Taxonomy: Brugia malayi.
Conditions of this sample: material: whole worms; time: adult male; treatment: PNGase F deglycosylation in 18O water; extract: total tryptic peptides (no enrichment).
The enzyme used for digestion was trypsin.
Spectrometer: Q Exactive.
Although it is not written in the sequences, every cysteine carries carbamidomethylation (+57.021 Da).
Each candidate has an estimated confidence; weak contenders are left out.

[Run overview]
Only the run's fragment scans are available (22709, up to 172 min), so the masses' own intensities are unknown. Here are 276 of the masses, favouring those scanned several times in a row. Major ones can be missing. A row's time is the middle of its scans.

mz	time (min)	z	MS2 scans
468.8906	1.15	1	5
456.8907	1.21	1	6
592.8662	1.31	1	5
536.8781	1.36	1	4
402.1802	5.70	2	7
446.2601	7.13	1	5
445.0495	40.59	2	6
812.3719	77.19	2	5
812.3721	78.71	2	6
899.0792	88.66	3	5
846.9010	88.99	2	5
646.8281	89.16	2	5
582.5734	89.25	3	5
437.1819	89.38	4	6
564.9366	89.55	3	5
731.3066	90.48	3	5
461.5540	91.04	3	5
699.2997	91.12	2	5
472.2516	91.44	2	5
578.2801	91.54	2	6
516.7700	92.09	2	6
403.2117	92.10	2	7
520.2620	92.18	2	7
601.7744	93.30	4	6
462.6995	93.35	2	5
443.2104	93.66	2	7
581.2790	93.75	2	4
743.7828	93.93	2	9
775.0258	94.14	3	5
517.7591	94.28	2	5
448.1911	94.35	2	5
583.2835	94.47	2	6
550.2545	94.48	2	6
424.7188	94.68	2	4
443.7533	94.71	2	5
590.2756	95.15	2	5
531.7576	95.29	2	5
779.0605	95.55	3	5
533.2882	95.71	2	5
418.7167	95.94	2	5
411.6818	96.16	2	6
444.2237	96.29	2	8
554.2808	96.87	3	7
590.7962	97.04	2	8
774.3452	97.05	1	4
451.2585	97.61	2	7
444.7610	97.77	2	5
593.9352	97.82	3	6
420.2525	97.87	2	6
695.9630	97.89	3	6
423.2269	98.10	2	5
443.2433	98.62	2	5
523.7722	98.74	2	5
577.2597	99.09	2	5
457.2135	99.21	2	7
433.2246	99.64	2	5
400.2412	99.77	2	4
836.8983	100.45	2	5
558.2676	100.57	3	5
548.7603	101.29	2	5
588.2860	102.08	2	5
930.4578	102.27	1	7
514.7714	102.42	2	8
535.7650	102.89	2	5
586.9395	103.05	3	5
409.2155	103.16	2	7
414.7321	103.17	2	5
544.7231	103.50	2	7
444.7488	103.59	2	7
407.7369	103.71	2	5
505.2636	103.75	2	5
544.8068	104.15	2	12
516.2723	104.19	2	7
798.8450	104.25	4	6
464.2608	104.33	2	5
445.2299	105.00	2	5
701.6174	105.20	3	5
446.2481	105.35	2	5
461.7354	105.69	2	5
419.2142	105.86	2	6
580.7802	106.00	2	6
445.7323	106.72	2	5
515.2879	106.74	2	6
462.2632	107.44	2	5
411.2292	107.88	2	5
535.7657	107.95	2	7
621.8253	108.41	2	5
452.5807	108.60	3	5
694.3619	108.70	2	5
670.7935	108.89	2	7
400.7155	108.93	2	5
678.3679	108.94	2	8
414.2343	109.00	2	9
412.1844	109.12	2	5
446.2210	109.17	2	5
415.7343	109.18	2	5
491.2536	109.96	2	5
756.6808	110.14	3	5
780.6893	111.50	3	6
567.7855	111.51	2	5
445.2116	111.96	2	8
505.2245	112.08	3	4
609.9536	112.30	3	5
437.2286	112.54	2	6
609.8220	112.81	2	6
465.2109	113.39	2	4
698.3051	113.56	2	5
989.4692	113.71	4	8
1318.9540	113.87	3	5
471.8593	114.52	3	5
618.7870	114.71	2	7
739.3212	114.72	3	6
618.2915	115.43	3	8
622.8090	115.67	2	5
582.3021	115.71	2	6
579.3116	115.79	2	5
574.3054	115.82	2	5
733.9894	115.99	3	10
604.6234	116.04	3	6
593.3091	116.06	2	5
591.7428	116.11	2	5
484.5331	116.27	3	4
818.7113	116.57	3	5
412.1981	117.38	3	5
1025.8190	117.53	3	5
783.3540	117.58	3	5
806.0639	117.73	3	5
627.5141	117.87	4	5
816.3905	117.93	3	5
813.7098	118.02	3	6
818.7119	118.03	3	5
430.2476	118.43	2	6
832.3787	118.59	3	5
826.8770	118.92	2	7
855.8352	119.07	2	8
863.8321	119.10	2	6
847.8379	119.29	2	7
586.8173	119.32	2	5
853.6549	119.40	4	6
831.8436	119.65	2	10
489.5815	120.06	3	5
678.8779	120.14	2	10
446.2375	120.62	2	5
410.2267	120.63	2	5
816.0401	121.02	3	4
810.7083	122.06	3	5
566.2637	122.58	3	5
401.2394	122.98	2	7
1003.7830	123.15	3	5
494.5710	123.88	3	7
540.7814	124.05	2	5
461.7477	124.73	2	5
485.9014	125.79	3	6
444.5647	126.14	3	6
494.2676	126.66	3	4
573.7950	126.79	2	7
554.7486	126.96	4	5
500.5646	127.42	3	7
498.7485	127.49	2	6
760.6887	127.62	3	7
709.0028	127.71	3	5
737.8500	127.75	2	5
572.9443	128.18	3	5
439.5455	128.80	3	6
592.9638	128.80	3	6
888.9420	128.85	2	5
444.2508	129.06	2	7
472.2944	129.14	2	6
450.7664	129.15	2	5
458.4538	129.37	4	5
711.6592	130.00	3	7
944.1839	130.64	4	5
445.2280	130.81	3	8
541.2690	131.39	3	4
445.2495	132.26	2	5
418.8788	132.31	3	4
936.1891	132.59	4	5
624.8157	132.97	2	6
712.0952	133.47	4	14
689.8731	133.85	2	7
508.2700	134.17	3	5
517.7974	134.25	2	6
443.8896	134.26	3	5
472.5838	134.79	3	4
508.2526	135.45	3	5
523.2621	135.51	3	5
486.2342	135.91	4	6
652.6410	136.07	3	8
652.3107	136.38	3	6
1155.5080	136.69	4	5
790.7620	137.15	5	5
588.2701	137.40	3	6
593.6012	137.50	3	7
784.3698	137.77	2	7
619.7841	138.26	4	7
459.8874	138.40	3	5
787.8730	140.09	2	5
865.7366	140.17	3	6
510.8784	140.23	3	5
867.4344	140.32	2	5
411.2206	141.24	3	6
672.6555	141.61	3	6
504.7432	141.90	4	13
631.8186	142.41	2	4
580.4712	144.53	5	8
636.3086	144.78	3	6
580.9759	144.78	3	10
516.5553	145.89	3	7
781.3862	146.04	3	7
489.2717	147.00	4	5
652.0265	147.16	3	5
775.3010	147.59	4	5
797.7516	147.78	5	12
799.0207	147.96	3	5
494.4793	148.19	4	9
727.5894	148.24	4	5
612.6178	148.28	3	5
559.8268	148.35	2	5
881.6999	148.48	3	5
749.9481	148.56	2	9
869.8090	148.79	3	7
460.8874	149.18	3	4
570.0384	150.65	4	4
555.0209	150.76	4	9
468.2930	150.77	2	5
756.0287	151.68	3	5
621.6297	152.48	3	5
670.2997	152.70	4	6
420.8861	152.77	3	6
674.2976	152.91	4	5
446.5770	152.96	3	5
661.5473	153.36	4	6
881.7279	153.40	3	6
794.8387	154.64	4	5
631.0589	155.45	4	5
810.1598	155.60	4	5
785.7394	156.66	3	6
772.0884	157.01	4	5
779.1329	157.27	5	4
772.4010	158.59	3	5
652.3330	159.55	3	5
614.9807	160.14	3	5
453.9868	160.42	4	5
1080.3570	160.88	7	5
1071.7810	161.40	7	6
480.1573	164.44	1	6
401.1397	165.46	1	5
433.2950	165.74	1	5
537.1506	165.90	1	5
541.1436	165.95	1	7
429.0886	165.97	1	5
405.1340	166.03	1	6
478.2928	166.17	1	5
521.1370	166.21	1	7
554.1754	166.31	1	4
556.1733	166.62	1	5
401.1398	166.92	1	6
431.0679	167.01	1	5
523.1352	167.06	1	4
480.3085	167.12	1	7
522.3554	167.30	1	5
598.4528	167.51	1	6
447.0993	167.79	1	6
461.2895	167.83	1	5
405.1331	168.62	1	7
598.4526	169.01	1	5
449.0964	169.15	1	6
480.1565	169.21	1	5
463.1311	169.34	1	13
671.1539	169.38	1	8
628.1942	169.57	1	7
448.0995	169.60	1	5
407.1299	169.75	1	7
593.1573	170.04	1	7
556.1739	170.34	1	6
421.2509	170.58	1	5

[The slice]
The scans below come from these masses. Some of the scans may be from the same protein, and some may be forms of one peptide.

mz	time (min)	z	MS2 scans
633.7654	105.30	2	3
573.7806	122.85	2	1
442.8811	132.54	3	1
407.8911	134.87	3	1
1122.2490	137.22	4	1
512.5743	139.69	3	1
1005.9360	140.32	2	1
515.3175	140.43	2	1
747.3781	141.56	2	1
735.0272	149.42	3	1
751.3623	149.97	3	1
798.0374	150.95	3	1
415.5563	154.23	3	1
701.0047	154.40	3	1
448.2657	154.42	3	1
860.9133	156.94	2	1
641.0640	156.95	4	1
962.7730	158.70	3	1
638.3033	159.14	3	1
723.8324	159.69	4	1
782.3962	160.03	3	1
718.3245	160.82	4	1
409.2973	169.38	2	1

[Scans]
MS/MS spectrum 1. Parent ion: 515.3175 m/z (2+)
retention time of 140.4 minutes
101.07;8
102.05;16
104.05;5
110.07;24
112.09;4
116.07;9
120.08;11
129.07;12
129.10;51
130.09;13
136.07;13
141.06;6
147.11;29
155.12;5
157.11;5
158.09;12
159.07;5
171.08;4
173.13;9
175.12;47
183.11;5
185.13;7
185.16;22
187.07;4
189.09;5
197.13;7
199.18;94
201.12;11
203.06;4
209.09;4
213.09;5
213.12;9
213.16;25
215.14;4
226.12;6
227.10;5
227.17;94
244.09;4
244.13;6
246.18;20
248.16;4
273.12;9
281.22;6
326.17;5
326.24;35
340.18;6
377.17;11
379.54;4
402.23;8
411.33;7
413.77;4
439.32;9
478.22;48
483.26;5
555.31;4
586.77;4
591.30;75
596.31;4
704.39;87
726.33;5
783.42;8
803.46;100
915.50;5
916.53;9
Hits:
#1 LLVLITSDR (very high)
Source protein: ATP synthase subunit gamma (Bm13860, A0A1I9GD19)
Identified fragments: y7 at 803.46 | a2 at 199.18 | b2 at 227.17 | y6 at 704.39 | y5 at 591.30 | y4 at 478.22 | y1 at 175.12 | b3 at 326.24 | int(LV) at 213.16 | int(LV-CO) at 185.16 | y1-NH3 at 158.09 | y3 at 377.17 | y2-NH3 at 273.12 | b4 at 439.32 | y8 at 916.53 | y7++ at 402.23 | a4 at 411.33 | int(IT-H2O) at 197.13 | y1-H2O at 157.11 | int(TS) at 189.09 | imm(R-NH3) at 112.09 | int(IT) at 215.14 | int(TS-H2O) at 171.08 | int(SD) at 203.06

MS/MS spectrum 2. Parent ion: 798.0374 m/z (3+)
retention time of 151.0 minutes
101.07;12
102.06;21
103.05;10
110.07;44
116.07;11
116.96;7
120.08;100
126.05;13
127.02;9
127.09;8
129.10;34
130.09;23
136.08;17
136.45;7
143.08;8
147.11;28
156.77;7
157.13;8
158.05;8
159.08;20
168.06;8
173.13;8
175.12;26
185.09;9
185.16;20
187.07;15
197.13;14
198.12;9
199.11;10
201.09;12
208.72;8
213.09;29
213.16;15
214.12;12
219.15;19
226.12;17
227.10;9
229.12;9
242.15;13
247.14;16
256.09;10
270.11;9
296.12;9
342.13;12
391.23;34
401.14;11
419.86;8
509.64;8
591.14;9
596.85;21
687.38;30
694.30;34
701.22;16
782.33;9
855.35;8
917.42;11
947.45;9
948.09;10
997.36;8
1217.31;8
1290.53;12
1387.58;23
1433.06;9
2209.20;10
Hits: no confident match

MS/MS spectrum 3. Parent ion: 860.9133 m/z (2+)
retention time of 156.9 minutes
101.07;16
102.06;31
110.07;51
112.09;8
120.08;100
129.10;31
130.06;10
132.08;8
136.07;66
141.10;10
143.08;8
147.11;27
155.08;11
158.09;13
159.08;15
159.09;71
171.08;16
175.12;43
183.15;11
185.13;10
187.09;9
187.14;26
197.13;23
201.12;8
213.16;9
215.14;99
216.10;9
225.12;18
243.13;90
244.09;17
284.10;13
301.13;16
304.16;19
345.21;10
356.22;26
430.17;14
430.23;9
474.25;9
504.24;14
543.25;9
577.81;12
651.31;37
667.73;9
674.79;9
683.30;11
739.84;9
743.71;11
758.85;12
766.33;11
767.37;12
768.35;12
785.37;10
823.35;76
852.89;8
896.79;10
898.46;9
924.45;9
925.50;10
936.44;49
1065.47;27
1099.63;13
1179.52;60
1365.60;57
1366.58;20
Hits:
#1 ELIWNEIGDFAEER (very high)
Source protein: mitogen-activated protein kinase (Bma-pmk-1, A0A0K0J2R4)
Identified fragments: imm(F) at 120.08 | a2 at 215.14 | b2 at 243.13 | y7 at 823.35 | imm(W) at 159.09 | y10 at 1179.52 | y11 at 1365.60 | y8 at 936.44 | y1 at 175.12 | y5 at 651.31 | a1 at 102.06 | y9 at 1065.47 | b3 at 356.22 | y2 at 304.16 | b2-H2O at 225.12 | int(NE) at 244.09 | int(WN) at 301.13 | y4 at 504.24 | int(WNE) at 430.17 | y1-NH3 at 158.09 | b6-NH3 at 768.35 | b6-H2O at 767.37 | y11++ at 683.30 | y6 at 766.33 | b6 at 785.37 | b7 at 898.46 | int(IWNE) at 543.25 | int(NE-CO) at 216.10 | y11-NH3++ at 674.79 | y12++ at 739.84 | imm(R-NH3) at 112.09

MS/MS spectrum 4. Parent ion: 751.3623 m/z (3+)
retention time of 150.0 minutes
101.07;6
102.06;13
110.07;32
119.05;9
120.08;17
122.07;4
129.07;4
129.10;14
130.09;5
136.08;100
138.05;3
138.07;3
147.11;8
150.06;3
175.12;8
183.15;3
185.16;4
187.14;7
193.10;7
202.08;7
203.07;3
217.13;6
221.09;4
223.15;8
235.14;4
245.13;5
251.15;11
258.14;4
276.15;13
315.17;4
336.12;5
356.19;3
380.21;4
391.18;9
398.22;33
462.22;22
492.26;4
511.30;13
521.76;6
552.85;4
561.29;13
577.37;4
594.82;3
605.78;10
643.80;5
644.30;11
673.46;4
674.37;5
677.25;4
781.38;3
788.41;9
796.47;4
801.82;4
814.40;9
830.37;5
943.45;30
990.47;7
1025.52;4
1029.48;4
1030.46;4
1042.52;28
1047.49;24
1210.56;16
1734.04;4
Hits:
#1 FLHISTDEVYGDSNLVADEK (very high)
Source protein: Bm1876 (bma-rml-4, A0A0J9XYG6)
Identified fragments: imm(Y) at 136.08 | b3 at 398.22 | imm(H) at 110.07 | b8 at 943.45 | b9 at 1042.52 | y10 at 1047.49 | y4 at 462.22 | imm(F) at 120.08 | y11 at 1210.56 | y1-H2O at 129.10 | y5 at 561.29 | y2 at 276.15 | b4 at 511.30 | imm(E) at 102.06 | int(LH) at 251.15 | y11++ at 605.78 | b7 at 814.40 | y3 at 391.18 | y7 at 788.41 | y1 at 147.11 | int(LH-CO) at 223.15 | int(YG-CO) at 193.10 | y9 at 990.47 | int(SN) at 202.08 | b9++ at 521.76 | int(YGD) at 336.12 | y6 at 674.37 | y1-NH3 at 130.09 | y10-NH3 at 1030.46 | b3-H2O at 380.21 | int(YG) at 221.09 | y10-H2O at 1029.48 | int(SNL) at 315.17 | y2-H2O at 258.14 | int(DS) at 203.07

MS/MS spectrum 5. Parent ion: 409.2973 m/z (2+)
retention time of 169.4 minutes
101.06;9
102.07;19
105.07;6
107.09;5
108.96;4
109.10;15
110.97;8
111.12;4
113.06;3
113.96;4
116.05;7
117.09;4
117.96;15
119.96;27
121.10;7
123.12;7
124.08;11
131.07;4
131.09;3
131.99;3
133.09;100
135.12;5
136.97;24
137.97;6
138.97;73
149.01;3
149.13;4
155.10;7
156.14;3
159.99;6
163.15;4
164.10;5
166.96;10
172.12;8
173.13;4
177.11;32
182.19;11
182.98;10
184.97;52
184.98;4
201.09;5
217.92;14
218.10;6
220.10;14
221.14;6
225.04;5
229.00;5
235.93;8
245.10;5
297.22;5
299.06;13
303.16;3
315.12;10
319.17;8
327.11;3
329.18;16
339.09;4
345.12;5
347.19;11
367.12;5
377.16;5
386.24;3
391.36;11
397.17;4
Hits: no reliable match

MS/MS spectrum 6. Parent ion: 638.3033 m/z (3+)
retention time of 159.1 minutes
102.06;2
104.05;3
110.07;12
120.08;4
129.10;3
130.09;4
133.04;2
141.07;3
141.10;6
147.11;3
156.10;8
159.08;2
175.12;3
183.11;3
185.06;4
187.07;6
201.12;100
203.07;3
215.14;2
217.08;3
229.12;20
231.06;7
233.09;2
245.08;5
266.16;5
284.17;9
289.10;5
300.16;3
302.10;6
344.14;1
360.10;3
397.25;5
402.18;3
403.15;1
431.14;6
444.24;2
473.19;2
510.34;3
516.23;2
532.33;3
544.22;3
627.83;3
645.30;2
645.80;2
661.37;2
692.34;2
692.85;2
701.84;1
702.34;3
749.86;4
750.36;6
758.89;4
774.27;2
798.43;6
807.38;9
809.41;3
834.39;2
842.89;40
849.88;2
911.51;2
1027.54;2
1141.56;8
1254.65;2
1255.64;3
Hits:
#1 DIADDELDDICQILHK (very high)
Source protein: Bm12813 (Bm12813, A0A0I9N7S1)
Identified fragments: a2 at 201.12 | y14++ at 842.89 | b2 at 229.12 | imm(H) at 110.07 | y13++ at 807.38 | y2 at 284.17 | y9 at 1141.56 | int(DD) at 231.06 | y6 at 798.43 | y12++ 13C at 750.36 | int(ADD) at 302.10 | int(AD) at 187.07 | int(ADDE) at 431.14 | y3 at 397.25 | int(DE) at 245.08 | y2-H2O at 266.16 | int(CQ) at 289.10 | y12++ at 749.86 | y1-NH3 at 130.09 | y4 at 510.34 | y1 at 147.11 | int(DDE) at 360.10 | int(DE-CO) at 217.08 | y1-H2O at 129.10 | int(ICQ) at 402.18 | y10 13C at 1255.64 | y10++ at 627.83 | int(DD-CO) at 203.07 | b3 at 300.16 | y10 at 1254.65 | imm(C(cam)) at 133.04 | y11++ 13C at 692.85 | imm(E) at 102.06 | int(DDEL) at 473.19 | y7 at 911.51 | y11++ at 692.34 | int(AD-CO) at 159.08 | int(LDD) at 344.14

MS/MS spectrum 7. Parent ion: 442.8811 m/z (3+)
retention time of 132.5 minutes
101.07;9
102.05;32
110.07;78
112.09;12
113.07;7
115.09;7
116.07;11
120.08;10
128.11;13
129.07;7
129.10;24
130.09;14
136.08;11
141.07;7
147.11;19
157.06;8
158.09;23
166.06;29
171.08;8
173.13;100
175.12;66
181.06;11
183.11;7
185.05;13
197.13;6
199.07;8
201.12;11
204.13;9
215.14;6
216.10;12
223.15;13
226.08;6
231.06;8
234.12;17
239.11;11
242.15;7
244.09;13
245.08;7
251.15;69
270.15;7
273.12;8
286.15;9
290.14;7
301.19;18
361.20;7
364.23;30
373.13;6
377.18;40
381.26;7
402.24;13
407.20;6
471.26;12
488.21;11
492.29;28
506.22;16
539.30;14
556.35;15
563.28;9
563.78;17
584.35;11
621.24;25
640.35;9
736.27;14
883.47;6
Hits:
#1 IHLQVDDESDR (very high)
Source protein: BMA-LAM-3 (bma-lam-3, A0A0I9N666)
Identified fragments: imm(H) at 110.07 | b2 at 251.15 | y1 at 175.12 | y3 at 377.18 | imm(E) at 102.05 | b3 at 364.23 | b4 at 492.29 | y5 at 621.24 | y1-NH3 at 158.09 | y4 at 506.22 | y6 at 736.27 | a2 at 223.15 | imm(R-NH3) at 112.09 | y4-H2O at 488.21 | imm(Q) at 101.07 | y2-NH3 at 273.12 | y2 at 290.14

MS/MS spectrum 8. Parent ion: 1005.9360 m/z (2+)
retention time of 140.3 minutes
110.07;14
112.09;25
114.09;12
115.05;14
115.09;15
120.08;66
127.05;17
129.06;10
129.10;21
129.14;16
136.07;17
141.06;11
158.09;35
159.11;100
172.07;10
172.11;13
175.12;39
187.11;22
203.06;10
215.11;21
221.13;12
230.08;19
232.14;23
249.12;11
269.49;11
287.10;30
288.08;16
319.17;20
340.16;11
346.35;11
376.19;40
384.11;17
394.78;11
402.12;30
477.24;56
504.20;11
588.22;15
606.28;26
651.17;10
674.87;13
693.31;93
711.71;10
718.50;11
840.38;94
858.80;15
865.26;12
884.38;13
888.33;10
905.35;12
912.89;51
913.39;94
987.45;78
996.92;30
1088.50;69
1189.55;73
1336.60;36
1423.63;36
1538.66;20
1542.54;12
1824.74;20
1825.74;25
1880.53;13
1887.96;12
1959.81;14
Hits:
#1 SVGGGDDSFTTFFSETGSGR (very high)
Source protein: Tubulin alpha chain (bma-mec-12, A0A0I9N4L1)
Identified fragments: a2 at 159.11 | y18++ 13C at 913.39 | y8 at 840.38 | y7 at 693.31 | y9 at 987.45 | y11 at 1189.55 | y10 at 1088.50 | imm(F) at 120.08 | y5 at 477.24 | y18++ at 912.89 | y4 at 376.19 | y1 at 175.12 | y13 at 1423.63 | y12 at 1336.60 | y1-NH3 at 158.09 | int(GGGD) at 287.10 | precursor-H2O++ at 996.92 | y6 at 606.28 | imm(R-NH3) at 112.09 | y18 13C at 1825.74 | y2 at 232.14 | b2 at 187.11 | y2-NH3 at 215.11 | y3 at 319.17 | y14 at 1538.66 | y18 at 1824.74 | int(GGD) at 230.08 | int(GDD) at 288.08 | b7 at 588.22 | int(GG) at 115.05 | y17++ at 884.38 | b10-H2O at 905.35 | int(FT-CO) at 221.13 | int(FT) at 249.12 | b5-H2O at 340.16 | int(GGG) at 172.07 | int(DS) at 203.06

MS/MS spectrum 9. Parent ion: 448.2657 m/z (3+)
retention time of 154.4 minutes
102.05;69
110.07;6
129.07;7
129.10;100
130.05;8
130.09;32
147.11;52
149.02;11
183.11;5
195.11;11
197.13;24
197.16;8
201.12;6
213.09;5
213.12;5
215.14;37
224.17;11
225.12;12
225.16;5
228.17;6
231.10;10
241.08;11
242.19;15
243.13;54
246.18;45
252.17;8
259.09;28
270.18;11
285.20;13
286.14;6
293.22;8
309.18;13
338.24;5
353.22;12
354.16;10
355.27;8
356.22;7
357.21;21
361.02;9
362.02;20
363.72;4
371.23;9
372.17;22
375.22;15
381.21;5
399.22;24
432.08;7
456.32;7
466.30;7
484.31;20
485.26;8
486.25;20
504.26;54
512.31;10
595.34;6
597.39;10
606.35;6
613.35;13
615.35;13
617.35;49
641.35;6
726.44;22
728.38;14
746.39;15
Hits:
#1 IKLELEIEEVK (very high)
Source protein: Hsp90 chaperone protein kinase-targeting subunit (Bma-cdc-37, A0A0I9N9Q3)
Identified fragments: y1-H2O at 129.10 | imm(E) at 102.05 | y4 at 504.26 | int(LE) at 243.13 | y1 at 147.11 | y5 at 617.35 | y2 at 246.18 | int(LE-CO) at 215.14 | y1-NH3 at 130.09 | int(EE) at 259.09 | b6 at 726.44 | int(ELE) at 372.17 | y3-H2O at 357.21 | y4-H2O at 486.25 | b4 at 484.31 | y3 at 375.22 | y6 at 746.39 | b2 at 242.19 | y6-H2O at 728.38 | y10++ at 615.35 | y5++ at 309.18 | int(KLE-H2O) at 353.22 | int(LE-H2O) at 225.12 | int(EE-H2O) at 241.08 | b2-H2O at 224.17 | int(EE-CO) at 231.10 | int(ELE-H2O) at 354.16 | b5 at 597.39 | int(KLE) at 371.23 | int(LELE) at 485.26 | b3 at 355.27 | int(LEL) at 356.22 | b4-H2O at 466.30 | a4 at 456.32 | y2-H2O at 228.17 | y10-H2O++ at 606.35 | b2-NH3 at 225.16 | b3-NH3 at 338.24 | b6++ at 363.72

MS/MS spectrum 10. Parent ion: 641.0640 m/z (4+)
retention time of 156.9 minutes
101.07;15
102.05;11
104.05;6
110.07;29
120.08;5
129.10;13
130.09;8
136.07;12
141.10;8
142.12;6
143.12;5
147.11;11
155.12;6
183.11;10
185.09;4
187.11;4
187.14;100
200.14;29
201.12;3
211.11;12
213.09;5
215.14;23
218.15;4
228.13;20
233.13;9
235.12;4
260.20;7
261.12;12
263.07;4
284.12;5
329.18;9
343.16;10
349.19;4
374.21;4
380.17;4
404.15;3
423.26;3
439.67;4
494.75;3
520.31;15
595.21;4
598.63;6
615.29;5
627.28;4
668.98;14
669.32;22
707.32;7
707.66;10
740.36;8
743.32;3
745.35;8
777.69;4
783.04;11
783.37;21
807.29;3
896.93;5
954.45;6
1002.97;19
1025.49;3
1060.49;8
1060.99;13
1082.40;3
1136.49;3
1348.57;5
Hits:
#1 TLNLDPDYRPTASEAMEHPYLK (very high)
Source protein: mitogen-activated protein kinase (Bma-pmk-1, A0A0K0J2R4)
Identified fragments: a2 at 187.14 | int(LN-CO) at 200.14 | imm(H) at 110.07 | b2 at 215.14 | y17+++ 13C at 669.32 | y20+++ 13C at 783.37 | int(LN) at 228.13 | y17++ at 1002.97 | y4 at 520.31 | y17+++ at 668.98 | y1-H2O at 129.10 | b19-H2O++ at 1060.99 | imm(Y) at 136.07 | int(PY) at 261.12 | y1 at 147.11 | y20+++ at 783.04 | imm(E) at 102.05 | int(NLD) at 343.16 | y18+++ 13C at 707.66 | int(PY-CO) at 233.13 | b3 at 329.18 | y1-NH3 at 130.09 | y18++ at 1060.49 | y2 at 260.20 | y18+++ at 707.32 | y16++ at 954.45 | imm(M) at 104.05 | y15++ at 896.93 | int(DP) at 213.09 | int(DP-CO) at 185.09 | int(PYL) at 374.21 | int(HP) at 235.12 | y3 at 423.26 | y8++ at 494.75

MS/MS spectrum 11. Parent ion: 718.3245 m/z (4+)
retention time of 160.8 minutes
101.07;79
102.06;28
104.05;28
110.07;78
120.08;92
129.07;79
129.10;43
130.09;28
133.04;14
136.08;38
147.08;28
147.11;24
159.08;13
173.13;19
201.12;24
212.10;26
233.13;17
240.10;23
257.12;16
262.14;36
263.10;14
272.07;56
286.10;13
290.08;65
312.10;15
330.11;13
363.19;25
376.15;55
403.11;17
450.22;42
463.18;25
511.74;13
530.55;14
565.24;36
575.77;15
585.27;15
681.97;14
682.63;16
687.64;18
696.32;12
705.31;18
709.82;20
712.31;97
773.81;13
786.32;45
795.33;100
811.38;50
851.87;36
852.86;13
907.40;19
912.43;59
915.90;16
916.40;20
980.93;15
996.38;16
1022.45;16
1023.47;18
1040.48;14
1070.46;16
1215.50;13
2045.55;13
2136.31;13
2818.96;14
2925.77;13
Hits:
#1 ECMVYGHHLSPYDIQQTVFDSTDK (very high)
Source protein: Bm10202, isoform b (Bm10202, A0A1P6BFU0)
Identified fragments: b13++ at 795.33 | y6 at 712.31 | imm(F) at 120.08 | imm(Q) at 101.07 | imm(H) at 110.07 | b2 at 290.08 | y8 at 912.43 | b2-H2O at 272.07 | int(PYD) at 376.15 | y7 at 811.38 | b13-H2O++ at 786.32 | y1-H2O at 129.10 | y4 at 450.22 | imm(Y) at 136.08 | y2 at 262.14 | y5 at 565.24 | b14++ at 851.87 | y1-NH3 at 130.09 | a1 at 102.06 | imm(M) at 104.05 | y3 at 363.19 | int(SPYD) at 463.18 | y1 at 147.11 | int(LS) at 201.12 | b15++ 13C at 916.40 | int(LS-CO) at 173.13 | y9-NH3 at 1023.47 | b3-H2O at 403.11 | b8-H2O at 996.38 | int(QQ) at 257.12 | b15++ at 915.90 | y10-H2O++ at 575.77 | y9 at 1040.48 | imm(C(cam)) at 133.04 | int(FD) at 263.10 | b13+++ at 530.55 | y9-H2O++ at 511.74

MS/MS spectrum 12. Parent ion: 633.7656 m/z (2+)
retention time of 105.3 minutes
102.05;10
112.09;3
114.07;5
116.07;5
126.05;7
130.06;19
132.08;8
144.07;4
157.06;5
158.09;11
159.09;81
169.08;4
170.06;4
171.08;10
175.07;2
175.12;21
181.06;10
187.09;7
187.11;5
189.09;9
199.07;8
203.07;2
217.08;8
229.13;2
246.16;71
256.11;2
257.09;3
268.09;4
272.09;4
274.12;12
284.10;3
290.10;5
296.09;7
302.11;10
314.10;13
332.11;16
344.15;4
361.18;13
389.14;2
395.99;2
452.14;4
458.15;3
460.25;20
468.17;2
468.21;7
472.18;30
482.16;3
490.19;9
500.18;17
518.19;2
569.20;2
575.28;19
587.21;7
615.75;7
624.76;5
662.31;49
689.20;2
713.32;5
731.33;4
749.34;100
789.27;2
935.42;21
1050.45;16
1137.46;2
Hits:
#1 ESDWSSDVDAR (very high)
Source protein: Pyruvate kinase (Bma-pyk-1, A0A0K0JAY7)
Identified fragments: y7 at 749.34 | imm(W) at 159.09 | y2 at 246.16 | y6 at 662.31 | y1 at 175.12 | y8 at 935.42 | y4 at 460.25 | y5 at 575.28 | b4-H2O at 500.18 | y9 at 1050.45 | b3 at 332.11 | y3 at 361.18 | b3-H2O at 314.10 | int(WS) at 274.12 | y1-NH3 at 158.09 | a1 at 102.05 | int(DW) at 302.11 | a2 at 189.09 | a4 at 490.19 | b2-H2O at 199.07 | b2 at 217.08 | y8++ at 468.21 | b5-H2O at 587.21 | int(SS-H2O) at 157.06 | int(SSD) at 290.10 | precursor-H2O++ at 624.76 | int(SSD-H2O) at 272.09 | y7-H2O at 731.33 | y3-NH3 at 344.15 | imm(R-NH3) at 112.09 | int(SDW) at 389.14 | int(WS-H2O) at 256.11 | b7-H2O at 789.27 | y2-NH3 at 229.13 | int(SS) at 175.07 | b4 at 518.19 | int(SD) at 203.07

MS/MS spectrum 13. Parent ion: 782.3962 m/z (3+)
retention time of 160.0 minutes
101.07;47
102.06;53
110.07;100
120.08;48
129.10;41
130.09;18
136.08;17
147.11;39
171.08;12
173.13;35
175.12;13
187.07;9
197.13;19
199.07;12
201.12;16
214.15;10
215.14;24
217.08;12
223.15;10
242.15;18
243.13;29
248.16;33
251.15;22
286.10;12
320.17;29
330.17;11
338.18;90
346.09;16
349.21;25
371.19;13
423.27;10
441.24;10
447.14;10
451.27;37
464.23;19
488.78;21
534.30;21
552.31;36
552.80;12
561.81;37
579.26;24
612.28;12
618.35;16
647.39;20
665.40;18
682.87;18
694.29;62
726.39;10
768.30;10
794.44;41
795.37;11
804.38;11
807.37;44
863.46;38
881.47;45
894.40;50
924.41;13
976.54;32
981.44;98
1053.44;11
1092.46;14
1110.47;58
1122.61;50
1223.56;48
Hits:
#1 SLHLTLESLQLESSIDDDTTK (very high)
Source protein: BMA-LAM-3 (bma-lam-3, A0A0I9N666)
Identified fragments: imm(H) at 110.07 | y9 at 981.44 | b3 at 338.18 | y6 at 694.29 | y10 at 1110.47 | imm(E) at 102.06 | y8 at 894.40 | b10 at 1122.61 | y11 at 1223.56 | imm(Q) at 101.07 | b8 at 881.47 | y7 at 807.37 | y1-H2O at 129.10 | b7 at 794.44 | y1 at 147.11 | b8-H2O at 863.46 | b10++ at 561.81 | b4 at 451.27 | b5 at 552.31 | a2 at 173.13 | y2 at 248.16 | b9-H2O at 976.54 | b3-H2O at 320.17 | int(LE) at 243.13 | y3 at 349.21 | y5 at 579.26 | int(LT) at 215.14 | int(LH) at 251.15 | b5-H2O at 534.30 | b9-H2O++ at 488.78 | b6-H2O at 647.39 | y4 at 464.23 | int(LT-H2O) at 197.13 | b6 at 665.40 | y1-NH3 at 130.09 | int(LQ) at 242.15 | b12++ at 682.87 | b11++ at 618.35 | int(DDD) at 346.09 | b2 at 201.12 | y10-H2O at 1092.46 | int(QLE) at 371.19 | b10-H2O++ at 552.80 | int(ES) at 217.08 | y11++ at 612.28 | int(ES-H2O) at 199.07 | int(LES) at 330.17 | int(DDDT) at 447.14 | b8++ at 441.24 | int(LH-CO) at 223.15 | a4 at 423.27 | b13++ at 726.39 | int(LQ-CO) at 214.15

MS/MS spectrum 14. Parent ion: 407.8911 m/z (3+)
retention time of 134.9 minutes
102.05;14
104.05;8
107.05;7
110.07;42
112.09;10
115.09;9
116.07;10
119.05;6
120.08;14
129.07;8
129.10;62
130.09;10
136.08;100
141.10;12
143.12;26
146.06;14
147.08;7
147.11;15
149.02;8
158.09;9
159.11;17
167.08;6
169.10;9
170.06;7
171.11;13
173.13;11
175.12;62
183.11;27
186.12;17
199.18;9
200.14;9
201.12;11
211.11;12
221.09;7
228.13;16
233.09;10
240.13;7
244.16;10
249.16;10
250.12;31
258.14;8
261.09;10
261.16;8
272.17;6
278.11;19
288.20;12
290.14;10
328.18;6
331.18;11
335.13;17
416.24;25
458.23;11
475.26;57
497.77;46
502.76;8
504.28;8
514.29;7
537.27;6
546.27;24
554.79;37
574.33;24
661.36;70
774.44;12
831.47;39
Hits:
#1 INYGISVGKDR (very high)
Source protein: Pyruvate kinase (Bma-pyk-1, A0A0K0JAY7)
Identified fragments: imm(Y) at 136.08 | y6 at 661.36 | y1 at 175.12 | y4 at 475.26 | y9++ at 497.77 | y8 at 831.47 | y10++ at 554.79 | int(NY-CO) at 250.12 | int(IS-H2O) at 183.11 | int(GI-CO) at 143.12 | y8++ at 416.24 | y10-NH3++ at 546.27 | y5 at 574.33 | int(NY) at 278.11 | int(NYG) at 335.13 | int(GK) at 186.12 | b2 at 228.13 | int(GI) at 171.11 | b2-NH3 at 211.11 | y7 at 774.44 | int(IS) at 201.12 | y6++ at 331.18 | int(IS-CO) at 173.13 | y4-NH3 at 458.23 | imm(R-NH3) at 112.09 | y2 at 290.14 | y1-NH3 at 158.09 | a2 at 200.14 | int(GIS) at 258.14 | int(YG) at 221.09 | int(GIS-H2O) at 240.13

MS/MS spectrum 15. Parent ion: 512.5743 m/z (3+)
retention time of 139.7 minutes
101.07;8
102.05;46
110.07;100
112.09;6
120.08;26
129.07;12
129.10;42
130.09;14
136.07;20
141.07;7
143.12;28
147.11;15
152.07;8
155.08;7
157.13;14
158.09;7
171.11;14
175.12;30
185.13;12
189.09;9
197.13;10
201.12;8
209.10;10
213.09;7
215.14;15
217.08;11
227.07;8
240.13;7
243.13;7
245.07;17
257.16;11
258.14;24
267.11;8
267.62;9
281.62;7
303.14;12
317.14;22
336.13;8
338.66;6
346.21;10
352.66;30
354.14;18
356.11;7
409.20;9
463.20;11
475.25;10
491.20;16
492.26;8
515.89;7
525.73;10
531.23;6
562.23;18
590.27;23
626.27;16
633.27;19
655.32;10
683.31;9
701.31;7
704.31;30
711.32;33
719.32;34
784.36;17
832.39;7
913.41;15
Hits:
#1 SEHHAAALEDEAQK (very high)
Source protein: BMA-LAM-3 (bma-lam-3, A0A0I9N666)
Identified fragments: imm(H) at 110.07 | imm(E) at 102.05 | y1-H2O at 129.10 | y6 at 719.32 | b7 at 704.31 | b7++ at 352.66 | y2-NH3 at 258.14 | y5 at 590.27 | b6++ at 317.14 | b6 at 633.27 | b5 at 562.23 | b3 at 354.14 | int(ED) at 245.07 | b4 at 491.20 | y1 at 147.11 | int(LE-CO) at 215.14 | int(AL-CO) at 157.13 | y1-NH3 at 130.09 | int(AL) at 185.13 | a4 at 463.20 | b2 at 217.08 | y2-H2O at 257.16 | y4 at 475.25 | int(HA) at 209.10 | y3 at 346.21 | a2 at 189.09 | b8++ at 409.20 | imm(Q) at 101.07 | b3-H2O at 336.13 | int(EH) at 267.11 | int(ED-H2O) at 227.07 | int(LE) at 243.13 | y7 at 832.39 | b5++ at 281.62 | y6-H2O at 701.31 | b10++ at 531.23
Probable co-eluting peptide: IGISNHEEYSMVR (3+), giving b2 at 171.11 | y1 at 175.12 | y4 at 492.26 | y5 at 655.32 | y6 at 784.36 | y7 at 913.41

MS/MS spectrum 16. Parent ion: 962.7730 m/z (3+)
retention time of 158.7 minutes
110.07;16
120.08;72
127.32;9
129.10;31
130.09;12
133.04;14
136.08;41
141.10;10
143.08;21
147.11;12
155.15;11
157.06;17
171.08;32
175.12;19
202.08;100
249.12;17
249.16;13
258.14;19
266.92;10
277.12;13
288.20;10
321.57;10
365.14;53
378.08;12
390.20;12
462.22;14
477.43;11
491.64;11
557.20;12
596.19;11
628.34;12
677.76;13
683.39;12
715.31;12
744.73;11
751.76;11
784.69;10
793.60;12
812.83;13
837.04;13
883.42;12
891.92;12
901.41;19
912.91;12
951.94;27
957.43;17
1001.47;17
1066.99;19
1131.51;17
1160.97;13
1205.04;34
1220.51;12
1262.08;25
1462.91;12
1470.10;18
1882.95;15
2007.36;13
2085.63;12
Hits:
#1 SNYIFEMVTGNEEVPDRLESNADEK (high)
Source protein: Uncharacterized protein (A0A8L7SLH4)
Identified fragments: b2 at 202.08 | imm(F) at 120.08 | b3 at 365.14 | imm(Y) at 136.08 | y21++ at 1205.04 | y1-H2O at 129.10 | y17++ at 951.94 | y19++ at 1066.99 | y16++ at 901.41 | y2-H2O at 258.14 | int(FE-CO) at 249.12 | y18++ at 1001.47 | y20++ at 1131.51 | y4 at 462.22 | int(FE) at 277.12 | y1-NH3 at 130.09 | int(IFE) at 390.20 | y1 at 147.11

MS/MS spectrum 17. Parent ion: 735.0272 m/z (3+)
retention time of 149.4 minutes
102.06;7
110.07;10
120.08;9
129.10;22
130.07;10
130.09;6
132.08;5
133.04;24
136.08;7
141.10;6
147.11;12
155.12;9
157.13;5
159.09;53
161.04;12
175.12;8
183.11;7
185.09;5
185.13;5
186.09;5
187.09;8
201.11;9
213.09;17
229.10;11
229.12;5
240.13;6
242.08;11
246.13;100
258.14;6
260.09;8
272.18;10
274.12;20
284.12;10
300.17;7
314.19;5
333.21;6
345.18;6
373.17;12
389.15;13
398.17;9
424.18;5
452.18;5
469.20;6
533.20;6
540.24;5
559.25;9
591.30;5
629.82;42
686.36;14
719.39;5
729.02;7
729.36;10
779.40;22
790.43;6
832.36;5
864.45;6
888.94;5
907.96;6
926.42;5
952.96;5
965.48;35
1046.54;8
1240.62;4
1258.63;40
Hits:
#1 CIDSGLWIPDANAAKEESVK (very high)
Source protein: Hsp90 chaperone protein kinase-targeting subunit (Bma-cdc-37, A0A0I9N9Q3)
Identified fragments: a2 at 246.13 | imm(W) at 159.09 | y12++ at 629.82 | y12 at 1258.63 | y18++ at 965.48 | a1 at 133.04 | y14++ at 779.40 | y1-H2O at 129.10 | b2 at 274.12 | int(PD) at 213.09 | y13++ at 686.36 | b3 at 389.15 | y1 at 147.11 | int(IDSG) at 373.17 | int(DSG-H2O) at 242.08 | int(LW-CO) at 272.18 | precursor-H2O+++ 13C at 729.36 | int(PDA) at 284.12 | int(PDAN) at 398.17 | int(DSG) at 260.09 | y10 at 1046.54 | imm(E) at 102.06 | int(LW) at 300.17 | precursor-H2O+++ at 729.02 | y16++ at 864.45 | y17++ at 907.96 | b5 at 533.20 | y1-NH3 at 130.09 | int(KE) at 258.14 | int(KE-H2O) at 240.13 | int(PDANA) at 469.20 | y7 at 790.43 | y3 at 333.21 | b7 at 832.36 | y6 at 719.39 | y5 at 591.30 | int(ID) at 229.12 | int(PD-CO) at 185.09 | int(PDANAA) at 540.24 | int(AN) at 186.09 | y12-H2O at 1240.62

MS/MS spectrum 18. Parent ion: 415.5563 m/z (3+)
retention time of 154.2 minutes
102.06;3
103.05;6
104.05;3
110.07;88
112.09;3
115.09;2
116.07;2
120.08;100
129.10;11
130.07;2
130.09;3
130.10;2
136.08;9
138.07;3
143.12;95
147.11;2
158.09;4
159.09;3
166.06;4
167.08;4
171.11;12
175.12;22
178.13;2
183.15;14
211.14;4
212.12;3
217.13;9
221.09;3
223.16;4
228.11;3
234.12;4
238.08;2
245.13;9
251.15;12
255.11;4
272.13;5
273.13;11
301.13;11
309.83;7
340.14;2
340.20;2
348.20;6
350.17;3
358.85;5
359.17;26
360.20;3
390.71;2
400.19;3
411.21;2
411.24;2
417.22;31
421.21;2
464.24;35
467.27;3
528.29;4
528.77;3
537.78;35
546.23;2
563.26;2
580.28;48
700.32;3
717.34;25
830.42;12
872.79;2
Hits:
#1 GIFPLHYGANR (very high)
Source protein: Pyruvate kinase (Bma-pyk-1, A0A0K0JAY7)
Identified fragments: imm(F) at 120.08 | a2 at 143.12 | imm(H) at 110.07 | y5 at 580.28 | y9++ at 537.78 | y8++ at 464.24 | y4 at 417.22 | y6++ at 359.17 | y6 at 717.34 | y1 at 175.12 | int(PL-CO) at 183.15 | int(LH) at 251.15 | y7 at 830.42 | b2 at 171.11 | int(HY) at 301.13 | int(HY-CO) at 273.13 | int(FP) at 245.13 | int(FP-CO) at 217.13 | imm(Y) at 136.08 | y8+++ at 309.83 | int(PLH) at 348.20 | y2-NH3 at 272.13 | y9+++ at 358.85 | int(PL) at 211.14 | int(LH-CO) at 223.16 | y1-NH3 at 158.09 | imm(R-NH3) at 112.09 | int(YG) at 221.09 | y4-NH3 at 400.19 | y3 at 360.20 | y6-NH3 at 700.32 | y5-NH3 at 563.26

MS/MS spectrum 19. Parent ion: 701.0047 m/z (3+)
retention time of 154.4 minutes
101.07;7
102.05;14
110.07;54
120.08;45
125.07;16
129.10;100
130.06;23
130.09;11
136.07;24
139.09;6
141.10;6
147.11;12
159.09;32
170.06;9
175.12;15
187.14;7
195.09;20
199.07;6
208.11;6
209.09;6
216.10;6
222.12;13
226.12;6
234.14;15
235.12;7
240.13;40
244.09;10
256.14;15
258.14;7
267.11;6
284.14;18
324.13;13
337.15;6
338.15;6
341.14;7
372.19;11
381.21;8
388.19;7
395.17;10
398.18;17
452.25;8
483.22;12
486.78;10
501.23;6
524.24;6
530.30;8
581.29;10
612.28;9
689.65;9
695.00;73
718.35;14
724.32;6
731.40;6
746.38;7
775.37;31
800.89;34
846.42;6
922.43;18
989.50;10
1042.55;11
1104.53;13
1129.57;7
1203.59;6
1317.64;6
Hits:
#1 EKNEPWNVDTIGHEAFSK (very high)
Source protein: Hsp90 chaperone protein kinase-targeting subunit (Bma-cdc-37, A0A0I9N9Q3)
Identified fragments: y1-H2O at 129.10 | precursor-H2O+++ at 695.00 | imm(H) at 110.07 | imm(F) at 120.08 | b2-H2O at 240.13 | y14++ at 800.89 | imm(W) at 159.09 | y7 at 775.37 | int(GH) at 195.09 | int(PW) at 284.14 | y16++ at 922.43 | int(PWN) at 398.18 | y2 at 234.14 | int(PW-CO) at 256.14 | y6 at 718.35 | a1 at 102.05 | y10 at 1104.53 | int(GHE) at 324.13 | y1 at 147.11 | b4-H2O at 483.22 | y1-NH3 at 130.09 | b3 at 372.19 | y9 at 989.50 | y5 at 581.29 | int(GHEA) at 395.17 | int(NE) at 244.09 | int(PWNVD) at 612.28 | y4 at 452.25 | y3 at 381.21 | int(NEP) at 341.14 | y7++ at 388.19 | b2 at 258.14 | int(NE-CO) at 216.10 | b4 at 501.23 | y12 at 1317.64 | int(HE) at 267.11 | int(HEA) at 338.15 | y11 at 1203.59
Probable co-eluting peptide: KGPLTIPHQSPVDTVQLDR (3+), giving y1 at 175.12 | y6 at 731.40 | y7 at 846.42 | y9 at 1042.55 | y10 at 1129.57

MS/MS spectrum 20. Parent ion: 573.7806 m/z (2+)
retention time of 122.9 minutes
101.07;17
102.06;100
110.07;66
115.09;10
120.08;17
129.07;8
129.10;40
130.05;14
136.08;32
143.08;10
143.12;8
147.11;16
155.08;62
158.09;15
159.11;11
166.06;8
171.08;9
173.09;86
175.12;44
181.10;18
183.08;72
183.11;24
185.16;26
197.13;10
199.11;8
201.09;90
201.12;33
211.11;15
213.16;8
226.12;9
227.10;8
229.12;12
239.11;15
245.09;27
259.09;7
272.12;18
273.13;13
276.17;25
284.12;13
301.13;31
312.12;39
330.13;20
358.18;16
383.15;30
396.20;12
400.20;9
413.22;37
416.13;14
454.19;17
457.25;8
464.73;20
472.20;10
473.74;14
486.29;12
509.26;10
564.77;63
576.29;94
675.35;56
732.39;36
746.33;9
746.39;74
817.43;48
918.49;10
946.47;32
Hits:
#1 EAEAAVYHTR (very high)
Source protein: Pyruvate kinase (Bma-pyk-1, A0A0K0JAY7)
Identified fragments: a1 at 102.06 | y4 at 576.29 | b2 at 201.09 | a2 at 173.09 | y6 at 746.39 | b2-H2O at 183.08 | imm(H) at 110.07 | precursor-H2O++ at 564.77 | y5 at 675.35 | y7 at 817.43 | y1 at 175.12 | b3-H2O at 312.12 | y3 at 413.22 | imm(Y) at 136.08 | y8 at 946.47 | int(YH) at 301.13 | b4-H2O at 383.15 | y2 at 276.17 | y8-H2O++ at 464.73 | b3 at 330.13 | int(AEA) at 272.12 | b5-H2O at 454.19 | y1-NH3 at 158.09 | int(HT) at 239.11 | y8++ at 473.74 | int(YH-CO) at 273.13 | y3-NH3 at 396.20 | int(AA) at 143.08 | y9++ at 509.26 | b5 at 472.20 | int(AA-CO) at 115.09 | int(VYH) at 400.20

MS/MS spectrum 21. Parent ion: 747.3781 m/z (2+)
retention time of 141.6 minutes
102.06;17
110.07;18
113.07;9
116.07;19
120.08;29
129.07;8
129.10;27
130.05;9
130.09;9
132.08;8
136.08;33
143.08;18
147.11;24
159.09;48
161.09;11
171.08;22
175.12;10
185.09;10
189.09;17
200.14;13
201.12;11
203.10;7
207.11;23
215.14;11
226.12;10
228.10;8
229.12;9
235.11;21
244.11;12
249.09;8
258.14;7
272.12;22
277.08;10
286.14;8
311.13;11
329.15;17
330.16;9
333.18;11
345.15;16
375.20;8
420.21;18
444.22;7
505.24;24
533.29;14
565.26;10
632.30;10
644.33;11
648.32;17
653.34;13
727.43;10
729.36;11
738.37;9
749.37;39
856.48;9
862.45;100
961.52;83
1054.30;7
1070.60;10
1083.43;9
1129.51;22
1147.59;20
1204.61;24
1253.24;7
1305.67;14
Hits:
#1 STTGWVLTDLSGEK (very high)
Source protein: BMA-LAM-3 (bma-lam-3, A0A0I9N666)
Identified fragments: y8 at 862.45 | y9 at 961.52 | imm(W) at 159.09 | y7 at 749.37 | y1-H2O at 129.10 | y11 at 1204.61 | y1 at 147.11 | b3-H2O at 272.12 | b2-H2O at 171.08 | y10 at 1147.59 | y4 at 420.21 | y6 at 648.32 | imm(E) at 102.06 | b4-H2O at 329.15 | b2 at 189.09 | int(TGW) at 345.15 | y12 at 1305.67 | y5 at 533.29 | y12++ at 653.34 | int(GW) at 244.11 | a2 at 161.09 | y12-H2O++ at 644.33 | int(LS) at 201.12 | int(LT) at 215.14 | y3 at 333.18 | int(TT-H2O) at 185.09 | b6 at 632.30 | y1-NH3 at 130.09 | precursor-H2O++ at 738.37 | int(DL) at 229.12 | int(LTD) at 330.16 | int(TGWV) at 444.22 | y2-H2O at 258.14 | int(TT) at 203.10

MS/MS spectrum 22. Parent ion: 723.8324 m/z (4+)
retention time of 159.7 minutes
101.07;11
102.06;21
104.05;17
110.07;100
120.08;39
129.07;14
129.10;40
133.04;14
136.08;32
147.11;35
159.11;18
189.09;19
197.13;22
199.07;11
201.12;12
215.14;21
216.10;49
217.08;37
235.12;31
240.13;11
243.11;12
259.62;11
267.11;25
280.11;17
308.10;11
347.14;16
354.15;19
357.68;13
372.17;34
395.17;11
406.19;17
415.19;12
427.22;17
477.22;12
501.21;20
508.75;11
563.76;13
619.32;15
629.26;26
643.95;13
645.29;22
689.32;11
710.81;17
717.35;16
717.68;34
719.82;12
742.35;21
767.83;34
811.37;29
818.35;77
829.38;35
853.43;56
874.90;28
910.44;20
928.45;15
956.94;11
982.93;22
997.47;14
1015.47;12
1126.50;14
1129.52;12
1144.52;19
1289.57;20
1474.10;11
Hits:
#1 AYHEQLSVSEITNMCFEPHNQMVK (very high)
Source protein: Tubulin alpha chain (bma-mec-12, A0A0I9N4L1)
Identified fragments: imm(H) at 110.07 | y13++ at 818.35 | y7 at 853.43 | int(TN) at 216.10 | y1-H2O at 129.10 | imm(F) at 120.08 | int(SE) at 217.08 | b7 at 829.38 | y1 at 147.11 | b3 at 372.17 | y12++ at 767.83 | imm(Y) at 136.08 | int(PH) at 235.12 | b7-H2O at 811.37 | y14++ at 874.90 | b5 at 629.26 | int(HE) at 267.11 | int(IT-H2O) at 197.13 | y10++ at 645.29 | y16++ at 982.93 | int(IT) at 215.14 | imm(E) at 102.06 | b6 at 742.35 | y10 at 1289.57 | b8-H2O at 910.44 | b4 at 501.21 | b3-H2O at 354.15 | b10 at 1144.52 | int(SE-CO) at 189.09 | b7-H2O++ at 406.19 | imm(M) at 104.05 | int(CF-CO) at 280.11 | y11++ at 710.81 | y7++ at 427.22 | int(TNM) at 347.14 | b8 at 928.45 | y5 at 619.32 | b9-H2O at 997.47 | imm(C(cam)) at 133.04 | b10-H2O at 1126.50 | b10-H2O++ at 563.76 | int(LS) at 201.12 | b9 at 1015.47 | int(NQ) at 243.11 | int(PHNQ) at 477.22 | b7++ at 415.19 | int(HEQ) at 395.17 | int(SE-H2O) at 199.07 | imm(Q) at 101.07 | int(CF) at 308.10

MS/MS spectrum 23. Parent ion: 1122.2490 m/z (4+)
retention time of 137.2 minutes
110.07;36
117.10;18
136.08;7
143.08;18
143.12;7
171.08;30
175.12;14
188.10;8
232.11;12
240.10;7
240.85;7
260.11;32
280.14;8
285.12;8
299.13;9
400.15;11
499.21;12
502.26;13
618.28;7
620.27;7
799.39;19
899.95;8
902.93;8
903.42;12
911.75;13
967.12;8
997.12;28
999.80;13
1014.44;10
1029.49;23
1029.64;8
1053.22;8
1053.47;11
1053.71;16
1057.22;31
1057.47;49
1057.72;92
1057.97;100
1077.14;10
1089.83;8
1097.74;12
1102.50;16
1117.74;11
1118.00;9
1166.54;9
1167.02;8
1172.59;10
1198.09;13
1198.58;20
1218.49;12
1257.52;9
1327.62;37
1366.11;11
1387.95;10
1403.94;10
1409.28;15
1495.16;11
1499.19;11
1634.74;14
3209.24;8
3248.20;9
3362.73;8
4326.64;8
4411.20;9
Hits: no reliable match

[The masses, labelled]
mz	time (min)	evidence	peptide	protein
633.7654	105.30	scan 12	ESDWSSDVDAR	Bma-pyk-1
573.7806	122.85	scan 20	EAEAAVYHTR	Bma-pyk-1
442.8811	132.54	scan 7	IHLQVDDESDR	bma-lam-3
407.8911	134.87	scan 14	INYGISVGKDR	Bma-pyk-1
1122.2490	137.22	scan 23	unlabelled	-
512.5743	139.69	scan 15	SEHHAAALEDEAQK	bma-lam-3
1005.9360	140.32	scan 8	SVGGGDDSFTTFFSETGSGR	bma-mec-12
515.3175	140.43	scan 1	LLVLITSDR	ATP synthase subunit gamma (A0A1I9GD19)
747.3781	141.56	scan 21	STTGWVLTDLSGEK	bma-lam-3
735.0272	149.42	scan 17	CIDSGLWIPDANAAKEESVK	Bma-cdc-37
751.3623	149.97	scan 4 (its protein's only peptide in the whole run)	FLHISTDEVYGDSNLVADEK	bma-rml-4 (rests on one peptide)
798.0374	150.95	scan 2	unlabelled	-
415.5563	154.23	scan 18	GIFPLHYGANR	Bma-pyk-1
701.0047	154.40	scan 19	EKNEPWNVDTIGHEAFSK	Bma-cdc-37
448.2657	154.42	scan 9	IKLELEIEEVK	Bma-cdc-37
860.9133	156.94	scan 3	ELIWNEIGDFAEER	Bma-pmk-1
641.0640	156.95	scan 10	TLNLDPDYRPTASEAMEHPYLK	Bma-pmk-1
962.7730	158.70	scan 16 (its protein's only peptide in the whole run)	SNYIFEMVTGNEEVPDRLESNADEK	Uncharacterized protein (A0A8L7SLH4) (rests on one peptide)
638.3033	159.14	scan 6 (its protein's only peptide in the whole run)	DIADDELDDICQILHK	Bm12813 (A0A0I9N7S1) (rests on one peptide)
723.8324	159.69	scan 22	AYHEQLSVSEITNMCFEPHNQMVK	bma-mec-12
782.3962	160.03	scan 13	SLHLTLESLQLESSIDDDTTK	bma-lam-3
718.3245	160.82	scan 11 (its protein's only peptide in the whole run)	ECMVYGHHLSPYDIQQTVFDSTDK	Bm10202, isoform b (A0A1P6BFU0) (rests on one peptide)
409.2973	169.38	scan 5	unlabelled	-

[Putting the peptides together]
- Scans 3 and 10: 2 peptides of mitogen-activated protein kinase (Bma-pmk-1, A0A0K0J2R4). These scans cover residues 291-312 and 341-354 of its 369 residues.
- Scans 7, 13, 15 and 21: 4 peptides of BMA-LAM-3 (bma-lam-3, A0A0I9N666). These scans cover residues 543-556, 1723-1743, 1999-2012 and 2552-2562 of its 3332 residues.
- Scans 8 and 22: 2 peptides of Tubulin alpha chain (bma-mec-12, A0A0I9N4L1). These scans cover residues 64-83 and 304-327 of its 480 residues.
- Scans 9, 17 and 19: 3 peptides of Hsp90 chaperone protein kinase-targeting subunit (Bma-cdc-37, A0A0I9N9Q3). These scans cover residues 108-118, 135-152 and 369-388 of its 390 residues.
- Scans 12, 14, 18 and 20: 4 peptides of Pyruvate kinase (Bma-pyk-1, A0A0K0JAY7). These scans cover residues 409-418 and 493-525 of its 556 residues.